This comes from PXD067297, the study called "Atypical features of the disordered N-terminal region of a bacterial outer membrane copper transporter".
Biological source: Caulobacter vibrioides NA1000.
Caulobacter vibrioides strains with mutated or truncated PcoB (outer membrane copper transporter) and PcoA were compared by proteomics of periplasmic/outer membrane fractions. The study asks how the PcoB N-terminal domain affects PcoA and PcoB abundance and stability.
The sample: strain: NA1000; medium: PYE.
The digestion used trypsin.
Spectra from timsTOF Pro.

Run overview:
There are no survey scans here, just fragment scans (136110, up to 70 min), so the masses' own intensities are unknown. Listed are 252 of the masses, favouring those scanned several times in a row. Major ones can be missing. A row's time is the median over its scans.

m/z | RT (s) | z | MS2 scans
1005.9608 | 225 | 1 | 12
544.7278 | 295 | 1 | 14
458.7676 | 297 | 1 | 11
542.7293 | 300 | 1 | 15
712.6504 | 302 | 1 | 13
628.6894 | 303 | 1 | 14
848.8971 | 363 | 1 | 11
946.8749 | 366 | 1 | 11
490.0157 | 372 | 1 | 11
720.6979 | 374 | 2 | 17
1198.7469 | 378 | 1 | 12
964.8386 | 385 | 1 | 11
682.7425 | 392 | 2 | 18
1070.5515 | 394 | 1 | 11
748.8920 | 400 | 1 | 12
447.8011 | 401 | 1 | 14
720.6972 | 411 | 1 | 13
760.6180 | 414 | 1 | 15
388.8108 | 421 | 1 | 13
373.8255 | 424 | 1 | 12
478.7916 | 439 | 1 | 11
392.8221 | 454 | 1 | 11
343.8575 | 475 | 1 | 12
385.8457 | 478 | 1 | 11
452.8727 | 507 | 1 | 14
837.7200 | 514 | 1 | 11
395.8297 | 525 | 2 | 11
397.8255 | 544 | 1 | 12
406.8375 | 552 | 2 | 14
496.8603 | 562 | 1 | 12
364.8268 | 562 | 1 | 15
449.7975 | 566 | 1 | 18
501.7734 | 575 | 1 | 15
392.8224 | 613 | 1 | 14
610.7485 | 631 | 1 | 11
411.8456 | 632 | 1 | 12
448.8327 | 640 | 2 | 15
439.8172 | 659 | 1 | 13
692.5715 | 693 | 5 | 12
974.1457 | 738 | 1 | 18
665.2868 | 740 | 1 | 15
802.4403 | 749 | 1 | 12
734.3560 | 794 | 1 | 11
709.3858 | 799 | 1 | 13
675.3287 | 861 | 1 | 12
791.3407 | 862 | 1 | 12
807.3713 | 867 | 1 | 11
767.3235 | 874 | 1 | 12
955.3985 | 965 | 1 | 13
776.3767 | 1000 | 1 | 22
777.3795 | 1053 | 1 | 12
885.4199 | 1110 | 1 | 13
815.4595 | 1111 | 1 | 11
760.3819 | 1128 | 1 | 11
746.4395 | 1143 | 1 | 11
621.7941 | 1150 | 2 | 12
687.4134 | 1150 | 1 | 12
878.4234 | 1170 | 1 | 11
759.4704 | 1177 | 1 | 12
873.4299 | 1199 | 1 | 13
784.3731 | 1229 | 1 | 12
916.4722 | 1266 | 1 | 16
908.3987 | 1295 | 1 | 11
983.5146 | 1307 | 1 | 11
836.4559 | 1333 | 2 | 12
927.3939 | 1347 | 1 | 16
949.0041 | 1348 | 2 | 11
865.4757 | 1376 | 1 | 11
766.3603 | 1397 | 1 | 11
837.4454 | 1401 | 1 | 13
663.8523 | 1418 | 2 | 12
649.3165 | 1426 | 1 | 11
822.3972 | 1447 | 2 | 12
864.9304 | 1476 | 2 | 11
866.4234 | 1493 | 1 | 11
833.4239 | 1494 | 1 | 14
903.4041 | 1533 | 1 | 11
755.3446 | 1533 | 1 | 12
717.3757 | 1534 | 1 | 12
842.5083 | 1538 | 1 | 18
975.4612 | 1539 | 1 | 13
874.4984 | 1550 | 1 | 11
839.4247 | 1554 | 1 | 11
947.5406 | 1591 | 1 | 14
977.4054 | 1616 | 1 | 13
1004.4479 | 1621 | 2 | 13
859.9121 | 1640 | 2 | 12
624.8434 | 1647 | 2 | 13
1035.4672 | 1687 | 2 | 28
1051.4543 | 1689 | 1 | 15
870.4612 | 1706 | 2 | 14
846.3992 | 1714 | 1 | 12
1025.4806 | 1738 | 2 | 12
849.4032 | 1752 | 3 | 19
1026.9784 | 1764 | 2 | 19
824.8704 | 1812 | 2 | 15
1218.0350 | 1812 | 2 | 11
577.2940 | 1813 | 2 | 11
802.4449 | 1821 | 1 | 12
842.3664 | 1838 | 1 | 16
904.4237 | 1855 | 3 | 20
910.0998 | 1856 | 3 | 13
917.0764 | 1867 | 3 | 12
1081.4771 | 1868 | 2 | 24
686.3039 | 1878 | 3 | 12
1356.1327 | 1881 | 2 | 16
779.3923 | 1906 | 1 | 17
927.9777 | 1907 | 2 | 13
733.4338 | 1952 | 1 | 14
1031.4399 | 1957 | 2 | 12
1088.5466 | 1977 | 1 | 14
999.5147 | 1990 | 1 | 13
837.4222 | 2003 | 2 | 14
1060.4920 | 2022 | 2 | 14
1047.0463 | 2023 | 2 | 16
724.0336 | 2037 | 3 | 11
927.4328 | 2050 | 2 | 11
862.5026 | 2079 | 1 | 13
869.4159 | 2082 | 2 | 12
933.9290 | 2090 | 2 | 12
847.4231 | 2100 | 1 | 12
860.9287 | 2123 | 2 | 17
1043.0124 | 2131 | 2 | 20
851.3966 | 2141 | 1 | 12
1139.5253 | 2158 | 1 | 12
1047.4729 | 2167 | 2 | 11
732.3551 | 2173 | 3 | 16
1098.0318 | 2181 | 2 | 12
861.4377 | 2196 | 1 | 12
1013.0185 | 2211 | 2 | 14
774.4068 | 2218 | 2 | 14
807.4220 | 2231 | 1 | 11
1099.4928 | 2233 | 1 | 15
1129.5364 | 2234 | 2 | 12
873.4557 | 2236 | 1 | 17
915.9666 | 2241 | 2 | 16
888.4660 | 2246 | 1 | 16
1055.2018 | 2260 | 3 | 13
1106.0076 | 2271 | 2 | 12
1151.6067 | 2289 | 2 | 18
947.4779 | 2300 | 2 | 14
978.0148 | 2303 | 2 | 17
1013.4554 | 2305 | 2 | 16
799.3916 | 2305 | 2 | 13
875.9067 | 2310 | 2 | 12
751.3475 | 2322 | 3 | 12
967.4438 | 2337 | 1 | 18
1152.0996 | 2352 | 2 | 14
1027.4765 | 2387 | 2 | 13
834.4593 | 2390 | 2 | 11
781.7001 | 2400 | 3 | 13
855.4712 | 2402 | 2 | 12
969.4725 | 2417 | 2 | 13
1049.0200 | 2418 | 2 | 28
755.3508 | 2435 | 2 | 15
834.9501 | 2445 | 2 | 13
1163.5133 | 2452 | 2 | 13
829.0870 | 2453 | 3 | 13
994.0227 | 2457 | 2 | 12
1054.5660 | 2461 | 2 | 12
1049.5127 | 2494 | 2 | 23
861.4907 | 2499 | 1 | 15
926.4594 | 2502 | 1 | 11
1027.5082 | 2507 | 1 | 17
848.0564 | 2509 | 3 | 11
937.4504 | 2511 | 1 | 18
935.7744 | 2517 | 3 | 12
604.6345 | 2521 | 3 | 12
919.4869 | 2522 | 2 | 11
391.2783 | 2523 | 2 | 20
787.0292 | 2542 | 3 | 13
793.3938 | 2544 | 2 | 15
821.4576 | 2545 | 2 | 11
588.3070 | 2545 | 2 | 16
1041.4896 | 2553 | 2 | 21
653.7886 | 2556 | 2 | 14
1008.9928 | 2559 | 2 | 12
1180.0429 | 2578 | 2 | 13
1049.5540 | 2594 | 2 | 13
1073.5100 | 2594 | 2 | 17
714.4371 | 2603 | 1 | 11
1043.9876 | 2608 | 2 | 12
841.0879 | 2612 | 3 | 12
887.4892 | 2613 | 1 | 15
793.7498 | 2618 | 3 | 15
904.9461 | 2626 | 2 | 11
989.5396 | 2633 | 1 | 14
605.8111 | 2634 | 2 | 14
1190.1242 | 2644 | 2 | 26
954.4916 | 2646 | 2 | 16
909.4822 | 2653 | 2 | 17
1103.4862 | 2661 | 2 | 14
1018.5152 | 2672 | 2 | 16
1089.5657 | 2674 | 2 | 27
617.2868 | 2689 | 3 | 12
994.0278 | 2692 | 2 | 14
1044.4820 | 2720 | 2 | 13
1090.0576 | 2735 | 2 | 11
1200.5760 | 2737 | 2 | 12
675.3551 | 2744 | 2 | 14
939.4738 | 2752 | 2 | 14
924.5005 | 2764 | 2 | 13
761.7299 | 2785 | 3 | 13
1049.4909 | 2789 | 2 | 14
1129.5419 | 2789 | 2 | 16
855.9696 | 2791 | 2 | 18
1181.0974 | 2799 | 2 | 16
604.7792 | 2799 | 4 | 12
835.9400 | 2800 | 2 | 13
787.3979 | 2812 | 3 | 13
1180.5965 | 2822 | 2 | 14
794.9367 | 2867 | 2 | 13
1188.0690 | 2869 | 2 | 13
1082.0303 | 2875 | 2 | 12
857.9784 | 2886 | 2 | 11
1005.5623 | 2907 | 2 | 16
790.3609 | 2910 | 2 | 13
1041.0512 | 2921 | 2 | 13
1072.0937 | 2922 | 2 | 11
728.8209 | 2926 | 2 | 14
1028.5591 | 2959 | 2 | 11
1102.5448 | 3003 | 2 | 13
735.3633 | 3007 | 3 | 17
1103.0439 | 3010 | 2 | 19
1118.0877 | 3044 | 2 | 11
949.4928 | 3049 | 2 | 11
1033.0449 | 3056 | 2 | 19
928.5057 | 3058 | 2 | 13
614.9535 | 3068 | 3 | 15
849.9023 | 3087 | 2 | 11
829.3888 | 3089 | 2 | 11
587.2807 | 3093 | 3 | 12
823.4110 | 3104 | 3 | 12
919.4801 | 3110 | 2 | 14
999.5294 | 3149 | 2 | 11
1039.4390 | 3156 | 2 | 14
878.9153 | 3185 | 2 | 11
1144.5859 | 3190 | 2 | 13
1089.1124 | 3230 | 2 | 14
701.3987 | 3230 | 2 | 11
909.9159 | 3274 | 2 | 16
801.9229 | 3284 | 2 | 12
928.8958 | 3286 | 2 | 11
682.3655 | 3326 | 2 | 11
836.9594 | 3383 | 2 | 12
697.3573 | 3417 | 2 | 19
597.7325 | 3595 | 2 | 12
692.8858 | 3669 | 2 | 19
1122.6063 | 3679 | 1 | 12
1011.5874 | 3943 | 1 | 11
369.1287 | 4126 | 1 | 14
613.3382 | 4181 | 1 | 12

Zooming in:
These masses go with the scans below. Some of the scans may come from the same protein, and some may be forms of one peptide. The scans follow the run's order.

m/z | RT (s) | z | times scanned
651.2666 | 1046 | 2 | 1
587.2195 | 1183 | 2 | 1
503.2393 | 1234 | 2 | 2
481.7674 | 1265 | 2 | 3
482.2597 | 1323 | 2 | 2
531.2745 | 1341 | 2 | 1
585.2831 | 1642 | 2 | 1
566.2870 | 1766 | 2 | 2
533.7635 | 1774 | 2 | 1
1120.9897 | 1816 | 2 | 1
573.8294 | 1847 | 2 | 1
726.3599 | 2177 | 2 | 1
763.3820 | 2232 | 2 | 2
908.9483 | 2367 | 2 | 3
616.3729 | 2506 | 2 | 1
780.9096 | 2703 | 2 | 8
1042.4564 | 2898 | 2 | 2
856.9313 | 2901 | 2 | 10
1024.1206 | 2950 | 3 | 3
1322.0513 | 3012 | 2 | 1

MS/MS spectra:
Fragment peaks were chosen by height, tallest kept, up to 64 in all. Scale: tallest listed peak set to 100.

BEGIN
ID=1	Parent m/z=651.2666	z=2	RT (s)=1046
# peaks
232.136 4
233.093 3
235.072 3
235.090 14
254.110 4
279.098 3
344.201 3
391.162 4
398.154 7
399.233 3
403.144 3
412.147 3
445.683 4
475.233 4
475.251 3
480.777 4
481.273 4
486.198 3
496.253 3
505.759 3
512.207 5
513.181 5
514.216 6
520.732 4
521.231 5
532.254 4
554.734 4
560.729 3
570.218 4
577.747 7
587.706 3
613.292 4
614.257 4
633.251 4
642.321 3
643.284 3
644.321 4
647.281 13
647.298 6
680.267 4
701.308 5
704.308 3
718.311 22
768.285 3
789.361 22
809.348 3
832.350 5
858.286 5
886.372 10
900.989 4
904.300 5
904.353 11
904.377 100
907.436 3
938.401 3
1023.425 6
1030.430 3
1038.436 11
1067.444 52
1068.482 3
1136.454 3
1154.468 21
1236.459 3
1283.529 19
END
Putative IDs:
  KSQMGDAADYSE: 99%
What each peak is: 235.090 y2; 279.098 DY internal; 398.154 y3; 475.233 b4; 513.181 y4; 532.254 b5; 577.747 b11^2+; 647.281 b6; 718.311 b7; 789.361 b8; 886.372 b9-H2O; 904.377 b9; 1067.444 b10; 1136.454 b11-H2O; 1154.468 b11

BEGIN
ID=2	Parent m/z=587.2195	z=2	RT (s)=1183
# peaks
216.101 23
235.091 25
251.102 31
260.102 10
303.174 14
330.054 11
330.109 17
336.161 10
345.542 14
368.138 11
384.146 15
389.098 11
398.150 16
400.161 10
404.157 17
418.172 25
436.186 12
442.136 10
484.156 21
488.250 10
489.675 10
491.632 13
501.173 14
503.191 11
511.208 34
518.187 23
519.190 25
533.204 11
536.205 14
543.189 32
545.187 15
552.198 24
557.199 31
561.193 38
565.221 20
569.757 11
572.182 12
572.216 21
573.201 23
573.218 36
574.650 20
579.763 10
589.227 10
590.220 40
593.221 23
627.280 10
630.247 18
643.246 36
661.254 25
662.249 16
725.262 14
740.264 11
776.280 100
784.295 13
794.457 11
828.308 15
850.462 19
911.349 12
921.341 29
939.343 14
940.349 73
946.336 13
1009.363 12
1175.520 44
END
Relative to scan 1, the neutral mass is about 128.09 Da lighter. The peaks in common include scan 1's y2 and y3. Moved by the same mass: that scan's b5 to 404.157 (b4 here), b6 to 519.190 (b5 here), b7 to 590.220 (b6 here), b8 to 661.254 (b7 here), b9 to 776.280 (b8 here).
Putative IDs:
  SQMGDAADYSE: 99%
What each peak is: 216.101 b2; 235.091 y2; 330.109 b3-NH3; 398.150 y3; 404.157 b4; 501.173 b5-H2O; 519.190 b5; 572.216 b6-H2O; 573.201 b6-NH3; 590.220 b6; 643.246 b7-H2O; 661.254 b7; 776.280 b8; 911.349 a9; 921.341 b9-H2O; 939.343 b9; 1009.363 b10-NH3

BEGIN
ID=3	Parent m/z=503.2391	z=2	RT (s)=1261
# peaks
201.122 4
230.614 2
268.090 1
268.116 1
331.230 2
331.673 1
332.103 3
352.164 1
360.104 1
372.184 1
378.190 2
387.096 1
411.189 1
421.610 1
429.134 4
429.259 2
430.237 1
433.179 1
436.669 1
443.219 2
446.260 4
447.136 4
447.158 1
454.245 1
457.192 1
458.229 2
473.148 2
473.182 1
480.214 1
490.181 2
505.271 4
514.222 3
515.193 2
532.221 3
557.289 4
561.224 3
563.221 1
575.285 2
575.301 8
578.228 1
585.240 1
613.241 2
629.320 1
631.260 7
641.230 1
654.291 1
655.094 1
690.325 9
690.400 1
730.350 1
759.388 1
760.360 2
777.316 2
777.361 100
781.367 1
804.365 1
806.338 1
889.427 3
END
Putative IDs:
  DISDEDLAK: 99%
What each peak is: 201.122 a2; 331.230 y3; 360.104 DED internal; 446.260 y4; 447.136 SDED internal; 473.182 DEDL internal; 557.289 y5-H2O; 575.301 y5; 690.325 y6; 777.361 y7

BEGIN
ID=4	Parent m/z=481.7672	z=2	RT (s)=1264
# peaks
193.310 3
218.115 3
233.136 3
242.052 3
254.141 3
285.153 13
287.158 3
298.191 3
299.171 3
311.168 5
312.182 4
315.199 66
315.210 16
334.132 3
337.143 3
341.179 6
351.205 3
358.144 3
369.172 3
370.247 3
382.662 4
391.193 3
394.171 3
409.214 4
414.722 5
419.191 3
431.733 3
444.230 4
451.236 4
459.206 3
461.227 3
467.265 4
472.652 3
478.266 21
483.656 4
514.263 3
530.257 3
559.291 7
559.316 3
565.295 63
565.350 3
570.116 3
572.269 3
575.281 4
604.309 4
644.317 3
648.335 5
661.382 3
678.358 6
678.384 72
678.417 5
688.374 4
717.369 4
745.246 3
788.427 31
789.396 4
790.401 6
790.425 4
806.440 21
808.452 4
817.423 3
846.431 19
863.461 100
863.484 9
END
Putative IDs:
  VGQISYPAK: 99%
What each peak is: 285.153 b3; 299.171 GQI internal; 315.199 y3; 419.191 SYPA internal; 467.265 b5-H2O; 478.266 y4; 565.295 y5; 648.335 b6; 678.384 y6; 788.427 y7-H2O; 806.440 y7; 846.431 y8-NH3; 863.461 y8

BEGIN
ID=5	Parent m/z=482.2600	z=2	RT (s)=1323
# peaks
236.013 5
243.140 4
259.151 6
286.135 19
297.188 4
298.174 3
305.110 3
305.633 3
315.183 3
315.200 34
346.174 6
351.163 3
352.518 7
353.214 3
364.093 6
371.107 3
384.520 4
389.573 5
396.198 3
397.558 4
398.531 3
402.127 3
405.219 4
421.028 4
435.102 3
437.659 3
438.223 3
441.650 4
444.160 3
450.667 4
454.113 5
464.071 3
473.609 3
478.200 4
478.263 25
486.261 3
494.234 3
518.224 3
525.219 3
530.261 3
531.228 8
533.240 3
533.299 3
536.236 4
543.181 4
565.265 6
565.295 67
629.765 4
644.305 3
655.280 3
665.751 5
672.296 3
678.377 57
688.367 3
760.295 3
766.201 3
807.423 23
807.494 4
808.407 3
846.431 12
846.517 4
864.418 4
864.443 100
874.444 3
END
Relative to scan 4, the neutral mass is about 0.99 Da heavier. Shared peaks include that scan's y3, y4, y5 and y6. Shifted by that mass: scan 4's b3 to 286.135, y7 to 807.423, y8 to 864.443.
Putative IDs:
  VGQ[Deamidated]ISYPAK: 99%
What each peak is: 286.135 b3; 297.188 y3-H2O; 298.174 y3-NH3; 315.200 y3; 478.263 y4; 486.261 b5; 565.295 y5; 678.377 y6; 807.423 y7; 846.431 y8-H2O; 864.443 y8

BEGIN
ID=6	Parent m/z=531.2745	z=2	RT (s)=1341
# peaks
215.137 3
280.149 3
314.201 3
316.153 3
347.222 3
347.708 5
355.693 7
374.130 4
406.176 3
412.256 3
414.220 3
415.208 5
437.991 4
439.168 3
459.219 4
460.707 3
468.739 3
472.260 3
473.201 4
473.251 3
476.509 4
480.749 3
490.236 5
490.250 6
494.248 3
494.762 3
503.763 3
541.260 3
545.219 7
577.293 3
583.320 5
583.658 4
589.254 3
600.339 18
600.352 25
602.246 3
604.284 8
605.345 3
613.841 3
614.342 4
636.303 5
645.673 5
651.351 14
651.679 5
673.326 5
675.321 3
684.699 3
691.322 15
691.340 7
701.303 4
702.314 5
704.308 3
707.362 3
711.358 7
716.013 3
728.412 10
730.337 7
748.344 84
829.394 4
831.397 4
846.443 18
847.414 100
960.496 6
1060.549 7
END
Putative IDs:
  TLVGSNDLDK: 99%
What each peak is: 215.137 b2; 314.201 b3; 374.130 GSND internal; 415.208 y8-H2O^2+; 480.749 y9^2+; 490.250 y4; 604.284 y5; 691.322 y6; 730.337 y7-H2O; 748.344 y7; 829.394 y8-H2O; 847.414 y8; 960.496 y9

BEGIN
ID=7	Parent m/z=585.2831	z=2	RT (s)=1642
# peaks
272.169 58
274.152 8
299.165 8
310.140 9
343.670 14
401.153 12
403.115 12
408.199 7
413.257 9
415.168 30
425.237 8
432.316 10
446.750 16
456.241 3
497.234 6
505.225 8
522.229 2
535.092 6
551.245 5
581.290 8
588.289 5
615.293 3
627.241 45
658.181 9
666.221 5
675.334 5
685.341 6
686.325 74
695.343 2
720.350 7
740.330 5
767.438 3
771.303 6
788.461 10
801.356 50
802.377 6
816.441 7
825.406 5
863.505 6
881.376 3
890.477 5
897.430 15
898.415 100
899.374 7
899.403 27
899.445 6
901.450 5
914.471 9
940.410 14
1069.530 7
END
Putative IDs:
  TGLPDPAMN[Deamidated]PR: 45%
What each peak is: 272.169 y2; 310.140 PDP internal; 343.670 y6^2+; 581.290 b6; 627.241 PDPAMN[Deamidated] internal; 686.325 y6; 801.356 y7; 881.376 b9-NH3; 898.415 b9

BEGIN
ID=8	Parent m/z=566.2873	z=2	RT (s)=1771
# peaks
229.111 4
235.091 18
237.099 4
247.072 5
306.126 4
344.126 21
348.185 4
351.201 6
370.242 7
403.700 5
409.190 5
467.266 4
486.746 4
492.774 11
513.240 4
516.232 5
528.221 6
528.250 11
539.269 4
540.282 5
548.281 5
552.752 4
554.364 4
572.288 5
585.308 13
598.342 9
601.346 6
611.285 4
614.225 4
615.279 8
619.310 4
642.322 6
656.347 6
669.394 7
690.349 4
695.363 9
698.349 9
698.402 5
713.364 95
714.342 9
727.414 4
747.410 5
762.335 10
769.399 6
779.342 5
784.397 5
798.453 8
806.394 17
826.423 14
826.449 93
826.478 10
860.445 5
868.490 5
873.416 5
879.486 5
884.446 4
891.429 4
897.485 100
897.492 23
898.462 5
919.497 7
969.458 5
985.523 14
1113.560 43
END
Putative IDs:
  AGLKPMDLASE: 98%
What each peak is: 235.091 y2; 306.126 y3; 344.126 PMD internal; 348.185 b7-H2O^2+; 370.242 b4; 516.232 y5-H2O; 528.250 PMDLA internal; 598.342 b6; 615.279 PMDLAS internal; 695.363 b7-H2O; 713.364 b7; 762.335 y7; 798.453 a8; 826.449 b8; 873.416 y8-NH3; 879.486 b9-H2O; 897.485 b9

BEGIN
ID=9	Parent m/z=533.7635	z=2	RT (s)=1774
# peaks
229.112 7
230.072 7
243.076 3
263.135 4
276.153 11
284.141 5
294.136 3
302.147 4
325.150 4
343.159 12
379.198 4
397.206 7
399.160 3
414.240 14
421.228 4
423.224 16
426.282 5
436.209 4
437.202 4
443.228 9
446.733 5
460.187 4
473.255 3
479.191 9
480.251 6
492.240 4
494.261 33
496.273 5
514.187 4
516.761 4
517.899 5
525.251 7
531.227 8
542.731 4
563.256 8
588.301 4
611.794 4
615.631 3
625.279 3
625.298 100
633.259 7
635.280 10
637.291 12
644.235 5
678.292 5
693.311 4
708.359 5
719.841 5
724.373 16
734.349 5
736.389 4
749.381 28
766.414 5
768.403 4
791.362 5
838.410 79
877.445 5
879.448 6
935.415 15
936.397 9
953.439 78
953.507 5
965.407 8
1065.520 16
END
Putative IDs:
  IDNVMAFEK: 99%
What each peak is: 276.153 y2; 325.150 b3-H2O; 343.159 b3; 423.224 y3; 460.187 DNVM internal; 479.191 MAFE internal; 494.261 y4; 525.251 parent-NH3^2+; 625.298 y5; 724.373 y6; 791.362 b7; 838.410 y7; 935.415 y8-H2O; 936.397 y8-NH3; 953.439 y8

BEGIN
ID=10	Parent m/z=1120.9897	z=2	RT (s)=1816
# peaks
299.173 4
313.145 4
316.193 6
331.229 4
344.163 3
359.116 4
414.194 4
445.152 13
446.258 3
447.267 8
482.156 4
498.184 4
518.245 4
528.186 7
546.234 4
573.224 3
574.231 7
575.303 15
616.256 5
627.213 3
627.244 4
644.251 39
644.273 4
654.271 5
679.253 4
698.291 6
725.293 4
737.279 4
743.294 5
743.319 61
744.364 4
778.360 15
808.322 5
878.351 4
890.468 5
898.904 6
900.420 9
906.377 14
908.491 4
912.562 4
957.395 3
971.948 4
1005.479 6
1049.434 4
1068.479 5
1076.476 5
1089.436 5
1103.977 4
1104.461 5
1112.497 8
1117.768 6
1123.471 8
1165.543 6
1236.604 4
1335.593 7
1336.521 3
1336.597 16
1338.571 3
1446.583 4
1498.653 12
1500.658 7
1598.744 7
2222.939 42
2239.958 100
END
Relative to scan 3, this peptide measures about 1235.50 Da heavier. Recurring here: that scan's y3, y4 and y5.
Putative IDs:
  DDDVQAVYSNEDISDEDLAK: 90%
What each peak is: 299.173 VQA internal; 331.229 y3; 359.116 NED internal; 445.152 b4; 446.258 y4; 573.224 b5; 575.303 y5; 616.256 a6; 644.251 b6; 743.319 b7; 898.904 y16^2+; 906.377 b8; 1005.479 y9; 1089.436 b10-H2O; 1335.593 y12; 1446.583 b13-H2O; 1498.653 y13

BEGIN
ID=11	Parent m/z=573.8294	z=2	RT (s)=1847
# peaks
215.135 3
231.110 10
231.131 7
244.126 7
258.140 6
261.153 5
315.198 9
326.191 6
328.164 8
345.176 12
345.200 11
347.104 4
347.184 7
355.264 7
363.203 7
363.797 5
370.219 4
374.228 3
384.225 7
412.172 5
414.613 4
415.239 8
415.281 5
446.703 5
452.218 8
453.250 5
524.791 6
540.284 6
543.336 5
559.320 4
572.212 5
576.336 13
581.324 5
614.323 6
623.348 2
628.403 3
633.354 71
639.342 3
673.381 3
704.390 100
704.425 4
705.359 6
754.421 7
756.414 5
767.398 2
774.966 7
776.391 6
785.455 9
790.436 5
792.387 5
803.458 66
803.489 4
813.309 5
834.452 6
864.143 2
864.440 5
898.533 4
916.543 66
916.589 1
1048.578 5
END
Putative IDs:
  VMIVAGTLTNK: 99%
What each peak is: 244.126 y2-NH3; 261.153 y2; 326.191 b3-H2O; 345.176 y3-NH3; 415.239 MIVA internal; 576.336 y5; 633.354 y6; 704.390 y7; 785.455 b8; 803.458 y8; 898.533 y9-H2O; 916.543 y9

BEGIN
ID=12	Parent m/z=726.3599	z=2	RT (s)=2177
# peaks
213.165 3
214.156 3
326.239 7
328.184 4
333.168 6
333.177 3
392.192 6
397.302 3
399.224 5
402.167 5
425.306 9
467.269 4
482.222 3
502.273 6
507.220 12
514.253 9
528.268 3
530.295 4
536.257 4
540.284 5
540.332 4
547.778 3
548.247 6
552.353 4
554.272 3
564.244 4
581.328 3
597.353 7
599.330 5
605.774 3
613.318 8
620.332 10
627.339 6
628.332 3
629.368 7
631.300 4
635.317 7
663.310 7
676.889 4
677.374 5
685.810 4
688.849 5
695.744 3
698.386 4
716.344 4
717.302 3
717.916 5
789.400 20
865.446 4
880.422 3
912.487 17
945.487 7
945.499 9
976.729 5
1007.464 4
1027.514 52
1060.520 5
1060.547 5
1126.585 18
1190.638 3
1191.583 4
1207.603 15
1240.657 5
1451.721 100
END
Putative IDs:
  PFFDGVSQQLADK: 99%
What each peak is: 333.177 y3; 392.192 b3; 507.220 b4; 564.244 b5; 635.317 a6; 663.310 b6; 789.400 y7; 945.499 y9; 1060.520 y10; 1207.603 y11

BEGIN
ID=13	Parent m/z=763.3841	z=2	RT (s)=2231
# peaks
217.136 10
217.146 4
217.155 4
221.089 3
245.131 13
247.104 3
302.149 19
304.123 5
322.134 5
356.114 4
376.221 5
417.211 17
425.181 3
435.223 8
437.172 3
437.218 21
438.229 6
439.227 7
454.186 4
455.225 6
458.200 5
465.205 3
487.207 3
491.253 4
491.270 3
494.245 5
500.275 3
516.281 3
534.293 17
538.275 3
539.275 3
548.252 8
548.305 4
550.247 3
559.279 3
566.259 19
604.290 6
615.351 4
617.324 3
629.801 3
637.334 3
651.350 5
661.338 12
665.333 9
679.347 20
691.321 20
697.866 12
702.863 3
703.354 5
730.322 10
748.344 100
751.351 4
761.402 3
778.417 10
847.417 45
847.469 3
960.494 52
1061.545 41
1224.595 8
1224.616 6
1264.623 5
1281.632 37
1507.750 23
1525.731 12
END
Against scan 6, the neutral mass is about 464.22 Da heavier. The peaks in common include that scan's y5, y6, y7, y8 and y9. Moved by the same mass: that scan's b2 to 679.347 (b6 here), b3 to 778.417 (b7 here).
Putative IDs:
  MIGYTLVGSNDLDK: 99%
What each peak is: 217.136 a2; 245.131 b2; 302.149 b3; 435.223 IGYT internal; 548.252 b5-H2O; 566.259 b5; 604.290 y5; 651.350 a6; 661.338 b6-H2O; 679.347 b6; 691.321 y6; 697.866 y13^2+; 748.344 y7; 778.417 b7; 847.417 y8; 960.494 y9; 1061.545 y10; 1224.616 y11; 1264.623 b12; 1281.632 y12

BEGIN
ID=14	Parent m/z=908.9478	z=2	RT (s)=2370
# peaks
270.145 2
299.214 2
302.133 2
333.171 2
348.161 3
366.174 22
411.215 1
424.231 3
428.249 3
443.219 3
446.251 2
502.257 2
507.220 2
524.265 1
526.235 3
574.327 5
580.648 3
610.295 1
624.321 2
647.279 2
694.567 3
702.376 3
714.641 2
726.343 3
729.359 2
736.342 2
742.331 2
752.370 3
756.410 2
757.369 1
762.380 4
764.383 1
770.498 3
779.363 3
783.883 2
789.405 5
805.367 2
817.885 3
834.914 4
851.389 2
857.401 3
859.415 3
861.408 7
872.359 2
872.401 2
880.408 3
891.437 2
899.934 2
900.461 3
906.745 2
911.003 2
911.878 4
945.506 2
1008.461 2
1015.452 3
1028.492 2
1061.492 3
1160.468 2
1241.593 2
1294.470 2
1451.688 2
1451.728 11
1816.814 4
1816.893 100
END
Relative to scan 12, this peptide measures about 365.18 Da heavier. Recurring here: that scan's y3, y7 and y9. Shifted by that mass: that scan's b3 to 757.369 (b6 here), b4 to 872.401 (b7 here), b6 to 1028.492 (b9 here).
Putative IDs:
  LHDPFFDGVSQQLADK: 99%
What each peak is: 333.171 y3; 348.161 b3-H2O; 366.174 b3; 428.249 y4-H2O; 574.327 y5; 610.295 b5; 702.376 y6; 757.369 b6; 783.883 y14^2+; 789.405 y7; 872.401 b7; 899.934 parent-H2O^2+; 945.506 y9; 1028.492 b9; 1451.728 y13; 1816.893 parent

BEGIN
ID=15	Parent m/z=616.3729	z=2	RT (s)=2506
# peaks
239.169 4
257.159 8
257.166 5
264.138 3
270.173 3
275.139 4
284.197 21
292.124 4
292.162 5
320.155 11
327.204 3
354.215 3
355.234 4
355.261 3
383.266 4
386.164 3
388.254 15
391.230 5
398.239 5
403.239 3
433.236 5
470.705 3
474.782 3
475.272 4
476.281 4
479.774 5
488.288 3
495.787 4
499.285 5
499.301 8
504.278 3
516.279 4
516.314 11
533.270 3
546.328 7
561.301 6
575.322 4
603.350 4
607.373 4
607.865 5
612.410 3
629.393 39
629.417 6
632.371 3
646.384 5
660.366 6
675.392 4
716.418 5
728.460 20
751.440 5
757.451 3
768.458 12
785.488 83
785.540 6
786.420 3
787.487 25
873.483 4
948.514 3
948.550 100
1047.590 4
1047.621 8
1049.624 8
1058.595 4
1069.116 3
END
Putative IDs:
  ALVYGVLQLQK: 99%
What each peak is: 257.159 y2-H2O; 284.197 b3; 355.234 LQL internal; 388.254 y3; 398.239 GVLQ internal; 474.782 y8^2+; 499.285 y4-NH3; 504.278 b5; 516.314 y4; 603.350 b6; 607.373 parent-H2O^2+; 607.865 parent-NH3^2+; 629.393 y5; 728.460 y6; 768.458 y7-NH3; 785.488 y7; 948.550 y8; 1047.621 y9

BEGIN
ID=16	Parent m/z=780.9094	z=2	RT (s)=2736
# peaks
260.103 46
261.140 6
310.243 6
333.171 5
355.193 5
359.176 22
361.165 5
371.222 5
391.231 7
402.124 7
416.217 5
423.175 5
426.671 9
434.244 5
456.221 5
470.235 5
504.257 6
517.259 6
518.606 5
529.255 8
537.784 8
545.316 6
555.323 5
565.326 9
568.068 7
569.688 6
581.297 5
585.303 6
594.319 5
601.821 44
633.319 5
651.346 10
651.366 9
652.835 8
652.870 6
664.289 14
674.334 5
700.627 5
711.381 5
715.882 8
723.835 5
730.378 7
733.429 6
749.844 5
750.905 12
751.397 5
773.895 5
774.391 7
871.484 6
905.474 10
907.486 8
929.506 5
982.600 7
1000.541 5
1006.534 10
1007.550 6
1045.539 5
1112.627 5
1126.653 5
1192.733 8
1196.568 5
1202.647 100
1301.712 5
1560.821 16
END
Putative IDs:
  MQVPVTGDAVATLMK: 99%
What each peak is: 260.103 b2; 359.176 b3; 391.231 y3; 416.217 y8-NH3^2+; 456.221 b4; 545.316 y5-H2O; 601.821 y12^2+; 651.366 y13^2+; 733.429 y7; 905.474 y9; 1006.534 y10; 1202.647 y12; 1301.712 y13; 1560.821 parent

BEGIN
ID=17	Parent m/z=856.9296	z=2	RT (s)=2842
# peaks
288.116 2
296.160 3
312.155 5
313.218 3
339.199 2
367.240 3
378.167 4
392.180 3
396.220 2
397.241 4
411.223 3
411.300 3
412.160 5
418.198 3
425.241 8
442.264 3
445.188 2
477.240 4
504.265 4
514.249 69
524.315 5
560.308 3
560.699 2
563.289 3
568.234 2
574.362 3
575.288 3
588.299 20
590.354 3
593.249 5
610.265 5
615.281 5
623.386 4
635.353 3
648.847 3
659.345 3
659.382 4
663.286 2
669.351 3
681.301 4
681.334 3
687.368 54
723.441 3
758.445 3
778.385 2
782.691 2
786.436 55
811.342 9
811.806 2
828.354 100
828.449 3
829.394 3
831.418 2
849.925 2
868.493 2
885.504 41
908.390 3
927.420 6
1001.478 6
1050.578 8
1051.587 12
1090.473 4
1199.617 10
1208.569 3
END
Putative IDs:
  VVPVDIYVPGC[Carbamidomethyl]PPTAE: 80%
What each peak is: 296.160 PPT internal; 312.155 PVD internal; 392.180 DIY internal; 411.223 VPVD internal; 412.160 PGC[Carbamidomethyl]P internal; 425.241 PVDI internal; 514.249 y5; 588.299 PVDIY internal; 610.265 PGC[Carbamidomethyl]PPT internal; 687.368 PVDIYV internal; 758.445 a7; 786.436 b7; 828.354 y8; 885.504 b8; 927.420 y9; 1199.617 b11

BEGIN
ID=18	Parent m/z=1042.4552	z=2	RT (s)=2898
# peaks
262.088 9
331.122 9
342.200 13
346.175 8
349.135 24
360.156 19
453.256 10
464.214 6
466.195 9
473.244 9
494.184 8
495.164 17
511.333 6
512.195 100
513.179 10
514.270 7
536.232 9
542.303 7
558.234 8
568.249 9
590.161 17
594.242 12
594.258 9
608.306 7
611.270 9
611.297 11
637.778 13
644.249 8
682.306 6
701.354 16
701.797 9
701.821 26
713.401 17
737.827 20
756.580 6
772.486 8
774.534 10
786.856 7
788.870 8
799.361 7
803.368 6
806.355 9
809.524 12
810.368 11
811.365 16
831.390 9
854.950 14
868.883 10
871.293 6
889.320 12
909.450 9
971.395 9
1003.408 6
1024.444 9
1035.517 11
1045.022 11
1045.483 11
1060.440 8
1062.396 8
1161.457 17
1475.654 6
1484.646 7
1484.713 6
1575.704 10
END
Putative IDs:
  LLDMLDEDDDVQAVYSNE: 99%
What each peak is: 331.122 y3-H2O; 342.200 b3; 349.135 y3; 360.156 LDM internal; 464.214 VYSN internal; 473.244 b4; 494.184 y4-H2O; 495.164 y4-NH3; 512.195 y4; 594.242 y5-NH3; 611.270 y5; 682.306 y6; 701.354 b6; 810.368 y7; 1024.444 y9; 1060.440 b9

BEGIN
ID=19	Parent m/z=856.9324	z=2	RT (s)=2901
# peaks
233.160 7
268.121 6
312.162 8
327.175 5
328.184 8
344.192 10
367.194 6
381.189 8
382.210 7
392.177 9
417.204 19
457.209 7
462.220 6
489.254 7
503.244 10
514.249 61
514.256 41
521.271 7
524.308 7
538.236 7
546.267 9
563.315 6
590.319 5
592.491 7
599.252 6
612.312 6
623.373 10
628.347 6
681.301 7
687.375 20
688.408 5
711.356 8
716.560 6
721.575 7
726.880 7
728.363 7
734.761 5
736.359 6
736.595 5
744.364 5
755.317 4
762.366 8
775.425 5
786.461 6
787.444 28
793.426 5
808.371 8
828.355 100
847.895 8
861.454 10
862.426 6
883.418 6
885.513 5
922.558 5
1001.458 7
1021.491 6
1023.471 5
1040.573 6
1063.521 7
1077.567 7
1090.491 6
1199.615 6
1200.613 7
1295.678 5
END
Putative IDs:
  VVPVDIYVPGC[Carbamidomethyl]PPTAE: 70%
What each peak is: 417.204 y4; 514.249 y5; 623.373 b6; 687.375 PVDIYV internal; 828.355 y8; 885.513 b8; 1090.491 y10; 1199.615 b11; 1200.613 b11 13C

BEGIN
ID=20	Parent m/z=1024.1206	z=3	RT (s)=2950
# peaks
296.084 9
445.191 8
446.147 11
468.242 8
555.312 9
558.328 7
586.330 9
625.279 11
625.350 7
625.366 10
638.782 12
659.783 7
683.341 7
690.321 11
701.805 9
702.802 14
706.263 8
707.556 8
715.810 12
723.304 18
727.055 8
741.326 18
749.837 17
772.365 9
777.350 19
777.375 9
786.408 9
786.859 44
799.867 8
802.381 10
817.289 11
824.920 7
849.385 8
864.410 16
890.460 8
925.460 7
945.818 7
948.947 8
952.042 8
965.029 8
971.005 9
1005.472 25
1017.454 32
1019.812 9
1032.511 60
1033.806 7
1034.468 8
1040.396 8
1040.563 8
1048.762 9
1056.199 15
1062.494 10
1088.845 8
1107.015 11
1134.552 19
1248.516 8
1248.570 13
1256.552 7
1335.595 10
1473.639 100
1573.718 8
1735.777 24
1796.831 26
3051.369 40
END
Compared with scan 10, the neutral mass is about 829.38 Da heavier. Recurring here: scan 10's y9 and y12. Shifted by that mass: scan 10's b6 to 1473.639 (b13 here), b8 to 1735.777 (b15 here).
Putative IDs:
  LLDMLDEDDDVQAVYSNEDISDEDLAK: 90%
What each peak is: 586.330 b5; 659.783 y12-NH3^2+; 683.341 b6-H2O; 690.321 y6; 741.326 y13-NH3^2+; 749.837 y13^2+; 777.375 y7; 890.460 y8; 1005.472 y9; 1248.570 y11; 1256.552 b11-H2O; 1335.595 y12; 1473.639 b13; 1735.777 b15; 1796.831 y16

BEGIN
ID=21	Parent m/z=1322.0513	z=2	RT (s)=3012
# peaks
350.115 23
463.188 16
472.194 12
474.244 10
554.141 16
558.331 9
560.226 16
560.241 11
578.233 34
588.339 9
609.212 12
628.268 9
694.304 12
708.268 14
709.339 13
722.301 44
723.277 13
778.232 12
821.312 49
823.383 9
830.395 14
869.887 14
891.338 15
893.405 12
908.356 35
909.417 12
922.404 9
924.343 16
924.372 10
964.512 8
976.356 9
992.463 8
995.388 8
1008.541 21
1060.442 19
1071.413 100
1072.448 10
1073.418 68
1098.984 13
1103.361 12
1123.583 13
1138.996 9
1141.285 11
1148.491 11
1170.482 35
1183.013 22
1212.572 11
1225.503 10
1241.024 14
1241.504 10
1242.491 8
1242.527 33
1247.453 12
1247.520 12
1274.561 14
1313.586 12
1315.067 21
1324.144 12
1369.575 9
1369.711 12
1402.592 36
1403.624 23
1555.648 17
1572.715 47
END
Against scan 20, the neutral mass is about 427.25 Da lighter. Shifted by that mass: scan 20's y7 to 350.115 (y3 here), y9 to 578.233 (y5 here), y11 to 821.312 (y7 here), y12 to 908.356 (y8 here), y16 to 1369.575 (y12 here).
Putative IDs:
  LLDMLDEDDDVQAVYSNEDISDE: 90%
What each peak is: 350.115 y3; 560.226 y5-H2O; 578.233 y5; 821.312 y7; 830.395 b7; 891.338 y8-NH3; 908.356 y8; 1060.442 b9; 1071.413 y9; 1170.482 y10; 1241.504 y11; 1274.561 b11; 1369.575 y12; 1402.592 b12; 1572.715 b14

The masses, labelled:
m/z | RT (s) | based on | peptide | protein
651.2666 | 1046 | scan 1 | KSQMGDAADYSE | CCNA_03352
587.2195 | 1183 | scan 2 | SQMGDAADYSE | CCNA_03352
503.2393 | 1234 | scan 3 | DISDEDLAK | CCNA_03352
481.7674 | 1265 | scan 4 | VGQISYPAK | CCNA_03352
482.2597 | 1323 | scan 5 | VGQ[Deamidated]ISYPAK | CCNA_03352
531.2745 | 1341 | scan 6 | TLVGSNDLDK | Glyoxalase family protein (A0A0H3C765)
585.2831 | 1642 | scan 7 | TGLPDPAMN[Deamidated]PR (only a guess) | CCNA_03352, if the peptide is right
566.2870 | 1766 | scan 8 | AGLKPMDLASE | Ubiquinone biosynthesis protein COQ9 (A0A0H3CD66)
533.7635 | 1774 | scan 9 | IDNVMAFEK | Ubiquinone biosynthesis protein COQ9 (A0A0H3CD66)
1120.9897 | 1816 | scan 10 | DDDVQAVYSNEDISDEDLAK | CCNA_03352
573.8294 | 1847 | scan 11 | VMIVAGTLTNK | nuoB
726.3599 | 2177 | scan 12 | PFFDGVSQQLADK | nuoB
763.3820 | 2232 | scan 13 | MIGYTLVGSNDLDK | Glyoxalase family protein (A0A0H3C765)
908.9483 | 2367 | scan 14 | LHDPFFDGVSQQLADK | nuoB
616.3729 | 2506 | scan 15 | ALVYGVLQLQK | nuoB
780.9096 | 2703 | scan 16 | MQVPVTGDAVATLMK | CCNA_03352
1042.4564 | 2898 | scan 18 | LLDMLDEDDDVQAVYSNE | CCNA_03352
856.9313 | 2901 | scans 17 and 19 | VVPVDIYVPGC[Carbamidomethyl]PPTAE (uncertain) | nuoB, if the peptide is right
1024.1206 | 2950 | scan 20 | LLDMLDEDDDVQAVYSNEDISDEDLAK | CCNA_03352
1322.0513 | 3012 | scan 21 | LLDMLDEDDDVQAVYSNEDISDE | CCNA_03352

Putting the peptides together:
- Scans 1, 2, 3, 4, 5, 10, 16, 18, 20 and 21: 9 peptides of Probable transcriptional regulatory protein CCNA_03352 (CCNA_03352, B8H462). These scans cover residues 72-83, 136-144 and 208-249 of its 251 residues. Scan 7 may belong here too.
- Scans 6 and 13: 2 peptides of Glyoxalase family protein (CCNA_01038, A0A0H3C765). These scans cover residues 1-14 of its 129 residues.
- Scans 8 and 9: 2 peptides of Ubiquinone biosynthesis protein COQ9 (CCNA_03405, A0A0H3CD66). These scans cover residues 192-200 and 203-213 of its 225 residues.
- Scans 11, 12, 14 and 15: 4 peptides of NADH-quinone oxidoreductase subunit B (nuoB, B8GWV5). These scans cover residues 36-51, 110-120 and 180-190 of its 200 residues. Scans 17 and 19 may belong here too.